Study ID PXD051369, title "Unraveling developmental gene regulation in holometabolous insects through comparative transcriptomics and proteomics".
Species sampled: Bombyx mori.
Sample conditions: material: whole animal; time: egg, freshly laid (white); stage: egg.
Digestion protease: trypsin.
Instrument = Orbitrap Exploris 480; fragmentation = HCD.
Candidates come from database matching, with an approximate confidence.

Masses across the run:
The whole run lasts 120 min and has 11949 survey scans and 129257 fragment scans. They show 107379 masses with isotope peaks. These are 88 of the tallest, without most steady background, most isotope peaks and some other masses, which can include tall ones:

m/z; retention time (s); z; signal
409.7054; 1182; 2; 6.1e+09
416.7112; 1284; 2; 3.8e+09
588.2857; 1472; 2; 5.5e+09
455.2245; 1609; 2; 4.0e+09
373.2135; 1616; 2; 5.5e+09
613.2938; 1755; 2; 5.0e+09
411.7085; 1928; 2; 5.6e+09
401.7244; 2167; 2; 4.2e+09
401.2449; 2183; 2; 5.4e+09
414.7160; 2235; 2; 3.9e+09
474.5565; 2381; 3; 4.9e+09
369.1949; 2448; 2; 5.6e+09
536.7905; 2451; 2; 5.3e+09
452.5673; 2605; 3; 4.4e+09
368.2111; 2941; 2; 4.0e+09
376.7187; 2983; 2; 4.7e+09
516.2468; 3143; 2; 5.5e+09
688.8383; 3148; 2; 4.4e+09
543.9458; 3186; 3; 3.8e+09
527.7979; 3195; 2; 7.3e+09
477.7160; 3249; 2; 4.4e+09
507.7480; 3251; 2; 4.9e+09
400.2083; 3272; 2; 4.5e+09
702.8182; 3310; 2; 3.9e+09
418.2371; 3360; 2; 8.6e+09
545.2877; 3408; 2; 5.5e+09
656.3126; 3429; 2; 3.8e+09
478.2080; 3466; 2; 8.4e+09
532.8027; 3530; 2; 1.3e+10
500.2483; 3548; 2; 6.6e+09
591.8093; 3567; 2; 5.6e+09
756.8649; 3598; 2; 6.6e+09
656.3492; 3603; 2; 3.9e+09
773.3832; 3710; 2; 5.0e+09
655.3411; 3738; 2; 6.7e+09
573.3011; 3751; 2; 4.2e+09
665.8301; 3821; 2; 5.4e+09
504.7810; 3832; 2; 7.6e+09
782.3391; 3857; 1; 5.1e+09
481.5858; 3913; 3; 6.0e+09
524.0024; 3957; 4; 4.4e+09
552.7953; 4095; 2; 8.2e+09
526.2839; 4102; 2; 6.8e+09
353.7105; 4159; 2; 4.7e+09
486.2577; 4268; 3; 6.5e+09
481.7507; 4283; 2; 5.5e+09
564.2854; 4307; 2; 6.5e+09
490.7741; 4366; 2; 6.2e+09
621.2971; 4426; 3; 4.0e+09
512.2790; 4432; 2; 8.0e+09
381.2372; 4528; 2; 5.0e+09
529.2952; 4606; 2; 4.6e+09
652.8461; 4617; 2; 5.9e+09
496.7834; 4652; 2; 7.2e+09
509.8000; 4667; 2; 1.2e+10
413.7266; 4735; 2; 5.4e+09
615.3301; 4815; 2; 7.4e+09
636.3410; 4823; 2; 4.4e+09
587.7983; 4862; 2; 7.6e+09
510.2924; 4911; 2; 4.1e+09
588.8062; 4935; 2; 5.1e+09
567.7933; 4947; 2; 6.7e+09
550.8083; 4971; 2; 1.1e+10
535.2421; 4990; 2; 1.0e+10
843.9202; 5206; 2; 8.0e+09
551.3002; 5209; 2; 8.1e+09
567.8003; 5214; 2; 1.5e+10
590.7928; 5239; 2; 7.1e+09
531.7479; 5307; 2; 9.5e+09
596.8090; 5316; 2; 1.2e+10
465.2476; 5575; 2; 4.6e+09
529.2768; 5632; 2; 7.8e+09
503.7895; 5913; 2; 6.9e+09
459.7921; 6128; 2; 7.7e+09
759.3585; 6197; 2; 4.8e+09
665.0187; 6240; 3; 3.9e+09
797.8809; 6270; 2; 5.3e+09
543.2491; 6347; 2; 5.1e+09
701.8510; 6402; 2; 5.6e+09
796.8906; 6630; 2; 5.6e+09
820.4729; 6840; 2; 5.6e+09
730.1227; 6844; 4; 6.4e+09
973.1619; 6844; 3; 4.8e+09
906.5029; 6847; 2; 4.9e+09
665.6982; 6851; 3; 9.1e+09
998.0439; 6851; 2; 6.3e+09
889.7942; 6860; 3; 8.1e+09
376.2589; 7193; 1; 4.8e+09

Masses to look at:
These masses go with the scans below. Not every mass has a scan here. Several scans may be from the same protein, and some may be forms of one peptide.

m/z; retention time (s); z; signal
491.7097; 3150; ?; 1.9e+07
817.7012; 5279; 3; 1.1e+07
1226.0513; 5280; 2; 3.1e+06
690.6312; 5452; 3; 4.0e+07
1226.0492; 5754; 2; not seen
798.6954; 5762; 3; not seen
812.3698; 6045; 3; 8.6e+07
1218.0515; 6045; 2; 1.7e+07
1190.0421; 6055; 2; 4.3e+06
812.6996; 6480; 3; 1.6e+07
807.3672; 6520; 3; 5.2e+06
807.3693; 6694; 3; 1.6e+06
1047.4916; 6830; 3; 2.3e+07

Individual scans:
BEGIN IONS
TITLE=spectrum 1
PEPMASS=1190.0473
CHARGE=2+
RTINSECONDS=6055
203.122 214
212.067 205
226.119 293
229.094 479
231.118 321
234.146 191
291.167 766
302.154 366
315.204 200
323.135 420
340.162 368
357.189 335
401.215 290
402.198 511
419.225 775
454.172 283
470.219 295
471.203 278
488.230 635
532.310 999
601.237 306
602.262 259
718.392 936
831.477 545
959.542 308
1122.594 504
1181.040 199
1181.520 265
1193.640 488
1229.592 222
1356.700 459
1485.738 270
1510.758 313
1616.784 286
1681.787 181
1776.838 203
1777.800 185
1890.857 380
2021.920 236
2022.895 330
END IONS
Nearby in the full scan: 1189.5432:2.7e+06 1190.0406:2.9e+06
Proposed sequence: NNKMNC(cam)MEYAYQLWLQGSK via the M+1 peak - almost certain
From: Low molecular mass lipoprotein 3 (LP3, Q00802) (or a close relative)
Interpreted peaks: b2-NH3 = 212.067, b2 = 229.094, y2 = 234.146, y3 = 291.167, b3-NH3 = 340.162, b3 = 357.189, y4-H2O = 401.215, y4-NH3 = 402.198, y4 = 419.225, b4-H2O = 470.219, b4-NH3 = 471.203, b4 = 488.230, y5 = 532.310, y6 = 718.392, y7 = 831.477, y8 = 959.542, y9 = 1122.594, precursor-NH3²⁺ = 1181.040, y10 = 1193.640, y11 = 1356.700, y12 = 1485.738, y13 = 1616.784, y15 = 1890.857, y16 = 2021.920

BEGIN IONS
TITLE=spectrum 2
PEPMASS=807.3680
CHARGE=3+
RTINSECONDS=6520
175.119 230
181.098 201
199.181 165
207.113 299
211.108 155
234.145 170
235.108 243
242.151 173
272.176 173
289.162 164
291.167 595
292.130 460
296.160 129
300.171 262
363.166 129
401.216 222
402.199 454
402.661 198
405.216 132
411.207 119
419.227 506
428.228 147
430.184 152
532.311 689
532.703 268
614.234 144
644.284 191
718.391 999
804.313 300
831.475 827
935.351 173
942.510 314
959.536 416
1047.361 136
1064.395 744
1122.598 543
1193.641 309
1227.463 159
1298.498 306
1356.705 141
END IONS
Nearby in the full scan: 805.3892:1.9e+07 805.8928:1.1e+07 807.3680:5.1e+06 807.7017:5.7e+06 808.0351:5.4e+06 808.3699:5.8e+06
Proposed sequence: (ac)-NNKMNC(cam)MEYAYQLWLQGSK - about even
From: Low molecular mass lipoprotein 3 (LP3, Q00802) (or a close relative), if the peptide is right
Interpreted peaks: internal-YA-CO = 207.113, y2 = 234.145, internal-YA = 235.108, internal-QL = 242.151, internal-LW-CO = 272.176, y3 = 291.167, internal-YQ = 292.130, internal-LW = 300.171, internal-AYQ = 363.166, y4-H2O = 401.216, y4-NH3 = 402.199, b6²⁺ = 402.661, internal-YQL = 405.216, y4 = 419.227, internal-QLW = 428.228, y5 = 532.311, b8²⁺ = 532.703, b9²⁺ = 614.234, b5 = 644.284, y6 = 718.391, b6 = 804.313, y7 = 831.475, b7 = 935.351, y8-NH3 = 942.510, y8 = 959.536, b8 = 1064.395, y9 = 1122.598, y10 = 1193.641, b9 = 1227.463, b10 = 1298.498, y11 = 1356.705

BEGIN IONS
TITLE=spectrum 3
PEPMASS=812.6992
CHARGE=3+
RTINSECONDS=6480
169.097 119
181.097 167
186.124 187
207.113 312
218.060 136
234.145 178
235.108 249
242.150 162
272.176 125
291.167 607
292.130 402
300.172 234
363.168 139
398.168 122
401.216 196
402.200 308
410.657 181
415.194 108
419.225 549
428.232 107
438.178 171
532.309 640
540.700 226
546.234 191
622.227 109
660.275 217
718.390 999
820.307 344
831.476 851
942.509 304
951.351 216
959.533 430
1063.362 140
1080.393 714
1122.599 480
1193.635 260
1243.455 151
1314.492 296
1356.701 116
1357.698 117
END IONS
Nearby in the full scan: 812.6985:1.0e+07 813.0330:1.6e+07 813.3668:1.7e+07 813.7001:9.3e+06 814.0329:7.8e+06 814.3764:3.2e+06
Proposed sequence: NNK(cm)MNC(cam)MEYAYQLWLQGSK - more likely than not
From: Low molecular mass lipoprotein 3 (LP3, Q00802) (or a close relative), if the peptide is right
Interpreted peaks: internal-YA-CO = 207.113, y2 = 234.145, internal-YA = 235.108, internal-QL = 242.150, internal-LW-CO = 272.176, y3 = 291.167, internal-YQ = 292.130, internal-LW = 300.172, internal-AYQ = 363.168, b3-NH3 = 398.168, y4-H2O = 401.216, y4-NH3 = 402.200, b6²⁺ = 410.657, b3 = 415.194, y4 = 419.225, internal-QLW = 428.232, y5 = 532.309, b8²⁺ = 540.700, b4 = 546.234, b9²⁺ = 622.227, b5 = 660.275, y6 = 718.390, b6 = 820.307, y7 = 831.476, y8-NH3 = 942.509, b7 = 951.351, y8 = 959.533, b8-NH3 = 1063.362, b8 = 1080.393, y9 = 1122.599, y10 = 1193.635, b9 = 1243.455, b10 = 1314.492, y11 = 1356.701, y11 13C = 1357.698

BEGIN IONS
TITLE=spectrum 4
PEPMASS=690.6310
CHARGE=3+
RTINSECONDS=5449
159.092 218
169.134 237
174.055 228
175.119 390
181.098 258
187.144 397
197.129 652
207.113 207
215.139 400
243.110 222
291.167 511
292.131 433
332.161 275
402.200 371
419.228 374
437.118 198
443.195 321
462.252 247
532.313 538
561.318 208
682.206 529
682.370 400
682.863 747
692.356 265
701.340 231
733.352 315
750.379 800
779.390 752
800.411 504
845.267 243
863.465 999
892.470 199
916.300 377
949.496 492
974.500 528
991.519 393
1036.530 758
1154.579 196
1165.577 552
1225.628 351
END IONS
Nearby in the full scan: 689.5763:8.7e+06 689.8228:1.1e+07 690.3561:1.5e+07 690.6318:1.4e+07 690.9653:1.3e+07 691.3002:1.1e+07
Proposed sequence: MNC(cam)M(ox)EYAYQLW(diox)LQGSK - about even / M(ox)NC(cam)MEYAYQLW(diox)LQGSK - about even
The site of the modification is ambiguous.
From: Low molecular mass lipoprotein 3 (LP3, Q00802) (or a close relative)
Interpreted peaks, assuming the first: immonium W = 159.092, y3 = 291.167, internal-YQ = 292.131, internal-LW(diox) = 332.161, y4-NH3 = 402.200, y4 = 419.228, internal-C(cam)M(ox)E = 437.118, y5 = 532.313, b5 = 682.206, y6-NH3 = 733.352, y6 = 750.379, b6 = 845.267, y7 = 863.465, b7 = 916.300, y8-NH3 = 974.500, y8 = 991.519, y9 = 1154.579, y10 = 1225.628

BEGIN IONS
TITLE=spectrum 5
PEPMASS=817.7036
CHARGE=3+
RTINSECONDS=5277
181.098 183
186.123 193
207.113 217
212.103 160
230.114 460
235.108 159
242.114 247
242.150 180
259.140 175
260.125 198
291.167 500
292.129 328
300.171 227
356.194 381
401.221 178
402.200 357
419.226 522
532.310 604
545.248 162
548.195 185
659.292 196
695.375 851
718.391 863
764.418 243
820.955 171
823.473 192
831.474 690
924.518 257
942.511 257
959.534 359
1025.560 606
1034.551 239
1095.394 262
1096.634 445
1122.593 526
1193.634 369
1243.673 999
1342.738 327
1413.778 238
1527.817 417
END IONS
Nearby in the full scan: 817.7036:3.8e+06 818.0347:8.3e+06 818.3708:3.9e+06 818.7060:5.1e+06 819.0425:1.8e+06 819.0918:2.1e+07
Proposed sequence: NNK(cam)MNC(cam)M(ox)EYAYQLWLQGSK - about even / NNKM(cam)NC(cam)M(ox)EYAYQLWLQGSK - less likely / (cam)-NNKMNC(cam)M(ox)EYAYQLWLQGSK - less likely
The site of the modification is ambiguous.
From: Low molecular mass lipoprotein 3 (LP3, Q00802) (or a close relative), if the peptide is right
Interpreted peaks, assuming the first: internal-YA-CO = 207.113, internal-YA = 235.108, internal-QL = 242.150, y3 = 291.167, internal-YQ = 292.129, internal-LW = 300.171, y4-NH3 = 402.200, y4 = 419.226, y5 = 532.310, b4 = 545.248, b5 = 659.292, y6 = 718.391, y7 = 831.474, y8-NH3 = 942.511, y8 = 959.534, b8 = 1095.394, y9 = 1122.593, y10 = 1193.634

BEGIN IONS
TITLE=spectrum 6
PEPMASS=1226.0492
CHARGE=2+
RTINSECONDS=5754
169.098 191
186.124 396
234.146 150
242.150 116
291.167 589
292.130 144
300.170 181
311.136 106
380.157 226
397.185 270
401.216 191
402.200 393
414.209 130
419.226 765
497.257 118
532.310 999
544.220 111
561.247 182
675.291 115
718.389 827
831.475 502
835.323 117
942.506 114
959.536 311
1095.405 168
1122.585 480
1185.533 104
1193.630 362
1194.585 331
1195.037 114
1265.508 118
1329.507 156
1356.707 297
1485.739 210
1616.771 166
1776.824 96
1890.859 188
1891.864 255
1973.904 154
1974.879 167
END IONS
Proposed sequence: (cam)-NNKM(ox)NC(cam)MEYAYQLWLQGSK - about even / NNK(cam)M(ox)NC(cam)MEYAYQLWLQGSK - less likely
The site of the modification is ambiguous.
From: Low molecular mass lipoprotein 3 (LP3, Q00802) (or a close relative), if the peptide is right
Interpreted peaks, assuming the first: y2 = 234.146, internal-QL = 242.150, y3 = 291.167, internal-YQ = 292.130, internal-LW = 300.170, b3-NH3 = 397.185, y4-H2O = 401.216, y4-NH3 = 402.200, b3 = 414.209, y4 = 419.226, y5 = 532.310, b4-NH3 = 544.220, b4 = 561.247, b5 = 675.291, y6 = 718.389, y7 = 831.475, b6 = 835.323, y8-NH3 = 942.506, y8 = 959.536, b8 = 1095.405, y9 = 1122.585, y10 = 1193.630, b10-CH4SO = 1265.508, b10 = 1329.507, y11 = 1356.707, y12 = 1485.739, y13 = 1616.771, y14 = 1776.824, y15 = 1890.859, y15 13C = 1891.864, y16-CH4SO = 1973.904

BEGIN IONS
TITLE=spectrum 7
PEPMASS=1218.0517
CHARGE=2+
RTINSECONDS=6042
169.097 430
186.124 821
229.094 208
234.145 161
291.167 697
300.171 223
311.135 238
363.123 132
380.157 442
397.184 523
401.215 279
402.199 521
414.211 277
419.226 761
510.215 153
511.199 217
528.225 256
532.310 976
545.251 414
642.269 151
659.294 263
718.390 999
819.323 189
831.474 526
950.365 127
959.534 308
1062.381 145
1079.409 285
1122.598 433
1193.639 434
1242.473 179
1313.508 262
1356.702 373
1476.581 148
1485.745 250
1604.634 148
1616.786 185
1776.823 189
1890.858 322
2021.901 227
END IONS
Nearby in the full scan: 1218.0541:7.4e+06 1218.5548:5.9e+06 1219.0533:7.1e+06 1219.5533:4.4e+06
Proposed sequence: NNK(cam)MNC(cam)MEYAYQLWLQGSK - highly likely
From: Low molecular mass lipoprotein 3 (LP3, Q00802) (or a close relative)
Interpreted peaks: b2 = 229.094, y2 = 234.145, y3 = 291.167, internal-LW = 300.171, b3-NH3 = 397.184, y4-H2O = 401.215, y4-NH3 = 402.199, b3 = 414.211, y4 = 419.226, b4-NH3 = 528.225, y5 = 532.310, b4 = 545.251, b5-NH3 = 642.269, b5 = 659.294, y6 = 718.390, b6 = 819.323, y7 = 831.474, b7 = 950.365, y8 = 959.534, b8-NH3 = 1062.381, b8 = 1079.409, y9 = 1122.598, y10 = 1193.639, b9 = 1242.473, b10 = 1313.508, y11 = 1356.702, b11 = 1476.581, y12 = 1485.745, b12 = 1604.634, y13 = 1616.786, y14 = 1776.823, y15 = 1890.858, y16 = 2021.901

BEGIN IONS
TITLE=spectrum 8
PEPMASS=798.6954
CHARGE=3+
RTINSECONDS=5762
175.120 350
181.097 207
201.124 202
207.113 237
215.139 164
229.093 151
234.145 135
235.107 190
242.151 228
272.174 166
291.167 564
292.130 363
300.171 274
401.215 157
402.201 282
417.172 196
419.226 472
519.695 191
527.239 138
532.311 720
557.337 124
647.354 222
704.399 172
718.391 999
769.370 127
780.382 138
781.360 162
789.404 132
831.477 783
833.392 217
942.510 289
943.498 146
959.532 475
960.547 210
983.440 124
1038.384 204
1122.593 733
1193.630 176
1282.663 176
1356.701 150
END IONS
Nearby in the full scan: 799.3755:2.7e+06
Against scan 7, this peptide measures about 41.02 Da lighter. The peaks in common include that scan's y4, y5, y6, y7, y8, y9, y10 and y11. Shifted by that mass: scan 7's b8 to 1038.384.
Proposed sequence: NNKM(ox)NC(cam)MEYAYQLWLQGSK - about even / NNKMNC(cam)M(ox)EYAYQLWLQGSK - about even
The site of the modification is ambiguous.
From: Low molecular mass lipoprotein 3 (LP3, Q00802) (or a close relative)
Interpreted peaks, assuming the first: internal-YA-CO = 207.113, b2 = 229.093, y2 = 234.145, internal-YA = 235.107, internal-QL = 242.151, internal-LW-CO = 272.174, y3 = 291.167, internal-YQ = 292.130, internal-LW = 300.171, y4-H2O = 401.215, y4-NH3 = 402.201, y4 = 419.226, b8²⁺ = 519.695, y5 = 532.311, y6 = 718.391, y7 = 831.477, y8-NH3 = 942.510, y8 = 959.532, b8 = 1038.384, y9 = 1122.593, y10 = 1193.630, y11 = 1356.701

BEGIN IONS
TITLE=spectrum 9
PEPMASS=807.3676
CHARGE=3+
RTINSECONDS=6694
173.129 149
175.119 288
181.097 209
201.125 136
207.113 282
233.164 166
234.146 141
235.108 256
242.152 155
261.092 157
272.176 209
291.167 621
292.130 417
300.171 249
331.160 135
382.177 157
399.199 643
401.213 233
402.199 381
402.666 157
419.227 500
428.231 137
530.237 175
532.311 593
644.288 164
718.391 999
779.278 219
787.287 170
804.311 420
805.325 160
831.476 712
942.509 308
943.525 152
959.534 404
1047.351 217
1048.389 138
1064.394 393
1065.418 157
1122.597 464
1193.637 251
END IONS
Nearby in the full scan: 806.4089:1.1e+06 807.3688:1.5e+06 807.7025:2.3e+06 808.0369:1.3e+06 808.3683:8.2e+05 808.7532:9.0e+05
Compared with scan 7, this peptide measures about 15.01 Da lighter. The peaks in common include that scan's y3, y4, y5, y6, y7, y8, y9 and y10. Moved by the same mass: scan 7's b3 to 399.199, b4 to 530.237, b5 to 644.288, b6 to 804.311, b8 to 1064.394.
Proposed sequence: (ac)-NNKMNC(cam)MEYAYQLWLQGSK - highly likely
From: Low molecular mass lipoprotein 3 (LP3, Q00802) (or a close relative)
Interpreted peaks: internal-YA-CO = 207.113, y2 = 234.146, internal-YA = 235.108, internal-QL = 242.152, internal-ME = 261.092, internal-LW-CO = 272.176, y3 = 291.167, internal-YQ = 292.130, internal-LW = 300.171, b3-NH3 = 382.177, b3 = 399.199, y4-H2O = 401.213, y4-NH3 = 402.199, b6²⁺ = 402.666, y4 = 419.227, internal-QLW = 428.231, b4 = 530.237, y5 = 532.311, b5 = 644.288, y6 = 718.391, b6-NH3 = 787.287, b6 = 804.311, y7 = 831.476, y8-NH3 = 942.509, y8 = 959.534, b8 = 1064.394, y9 = 1122.597, y10 = 1193.637

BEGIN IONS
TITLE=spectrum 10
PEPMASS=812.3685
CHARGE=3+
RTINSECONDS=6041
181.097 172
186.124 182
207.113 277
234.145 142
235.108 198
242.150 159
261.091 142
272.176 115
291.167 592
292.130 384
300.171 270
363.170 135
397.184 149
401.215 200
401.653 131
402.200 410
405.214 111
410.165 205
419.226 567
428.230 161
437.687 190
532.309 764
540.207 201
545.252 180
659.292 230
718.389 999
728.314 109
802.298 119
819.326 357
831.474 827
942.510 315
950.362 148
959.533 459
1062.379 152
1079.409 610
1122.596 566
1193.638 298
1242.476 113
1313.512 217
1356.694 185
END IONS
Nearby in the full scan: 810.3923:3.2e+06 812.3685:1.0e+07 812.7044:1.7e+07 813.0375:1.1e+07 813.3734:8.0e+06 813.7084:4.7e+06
The same neutral mass as scan 7, in a different charge state and at about the same time. Shared peaks include scan 7's y4, y5, y6, y7, y8, y9, y10 and y11.
Proposed sequence: NNK(cam)MNC(cam)MEYAYQLWLQGSK - more likely than not
From: Low molecular mass lipoprotein 3 (LP3, Q00802) (or a close relative), if the peptide is right
Interpreted peaks: internal-YA-CO = 207.113, y2 = 234.145, internal-YA = 235.108, internal-QL = 242.150, internal-ME = 261.091, internal-LW-CO = 272.176, y3 = 291.167, internal-YQ = 292.130, internal-LW = 300.171, internal-AYQ = 363.170, b3-NH3 = 397.184, y4-H2O = 401.215, b6-NH3²⁺ = 401.653, y4-NH3 = 402.200, internal-YQL = 405.214, b6²⁺ = 410.165, y4 = 419.226, internal-QLW = 428.230, y5 = 532.309, b8²⁺ = 540.207, b4 = 545.252, b5 = 659.292, y6 = 718.389, b6-NH3 = 802.298, b6 = 819.326, y7 = 831.474, y8-NH3 = 942.510, b7 = 950.362, y8 = 959.533, b8-NH3 = 1062.379, b8 = 1079.409, y9 = 1122.596, y10 = 1193.638, b9 = 1242.476, b10 = 1313.512, y11 = 1356.694

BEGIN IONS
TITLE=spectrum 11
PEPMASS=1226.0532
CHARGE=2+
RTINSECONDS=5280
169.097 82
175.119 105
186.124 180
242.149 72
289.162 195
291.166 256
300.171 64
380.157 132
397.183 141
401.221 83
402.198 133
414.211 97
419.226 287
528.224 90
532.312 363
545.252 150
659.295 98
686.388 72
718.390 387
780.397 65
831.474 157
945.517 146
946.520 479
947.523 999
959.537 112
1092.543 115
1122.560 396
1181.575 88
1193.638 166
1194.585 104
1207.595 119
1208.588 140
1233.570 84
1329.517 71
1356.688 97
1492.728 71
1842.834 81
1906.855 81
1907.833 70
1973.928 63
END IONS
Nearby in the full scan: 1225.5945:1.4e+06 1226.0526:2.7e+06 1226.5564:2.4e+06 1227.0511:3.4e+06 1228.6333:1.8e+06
Proposed sequence: NNK(cam)MNC(cam)M(ox)EYAYQLWLQGSK - about even / (cam)-NNKMNC(cam)M(ox)EYAYQLWLQGSK - less likely
The site of the modification is ambiguous.
From: Low molecular mass lipoprotein 3 (LP3, Q00802) (or a close relative), if the peptide is right
Interpreted peaks, assuming the first: internal-QL = 242.149, y3 = 291.166, internal-LW = 300.171, b3-NH3 = 397.183, y4-NH3 = 402.198, b3 = 414.211, y4 = 419.226, b4-NH3 = 528.224, y5 = 532.312, b4 = 545.252, b5 = 659.295, y6 = 718.390, y7 = 831.474, y8 = 959.537, y10 = 1193.638, b10 = 1329.517, y11 = 1356.688, y15 = 1906.855

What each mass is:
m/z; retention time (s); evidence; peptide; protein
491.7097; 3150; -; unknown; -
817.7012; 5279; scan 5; NNK(cam)MNC(cam)M(ox)EYAYQLWLQGSK (uncertain); LP3 (or a close relative), if the peptide is right
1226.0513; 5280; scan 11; NNK(cam)MNC(cam)M(ox)EYAYQLWLQGSK (only a guess); LP3 (or a close relative), if the peptide is right
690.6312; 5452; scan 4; MNC(cam)M(ox)EYAYQLW(diox)LQGSK (site uncertain); LP3 (or a close relative)
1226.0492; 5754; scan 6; (cam)-NNKM(ox)NC(cam)MEYAYQLWLQGSK (only a guess); LP3 (or a close relative), if the peptide is right
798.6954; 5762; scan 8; NNKM(ox)NC(cam)MEYAYQLWLQGSK (site uncertain); LP3 (or a close relative)
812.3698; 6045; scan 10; NNK(cam)MNC(cam)MEYAYQLWLQGSK (uncertain); LP3 (or a close relative), if the peptide is right
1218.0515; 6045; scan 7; NNK(cam)MNC(cam)MEYAYQLWLQGSK; LP3 (or a close relative)
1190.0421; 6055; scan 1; NNKMNC(cam)MEYAYQLWLQGSK via the M+1 peak; LP3 (or a close relative)
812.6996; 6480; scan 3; NNK(cm)MNC(cam)MEYAYQLWLQGSK (uncertain); LP3 (or a close relative), if the peptide is right
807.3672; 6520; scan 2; (ac)-NNKMNC(cam)MEYAYQLWLQGSK (only a guess); LP3 (or a close relative), if the peptide is right
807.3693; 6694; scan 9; (ac)-NNKMNC(cam)MEYAYQLWLQGSK; LP3 (or a close relative)
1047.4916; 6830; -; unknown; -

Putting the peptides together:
- Scans 1, 4, 7, 8 and 9: 2 peptides of Low molecular mass lipoprotein 3 (LP3, Q00802). These scans cover residues 69-87 of its 256 residues. Each could also come from a close relative. Scans 2, 3, 5, 6, 10 and 11 may belong here too.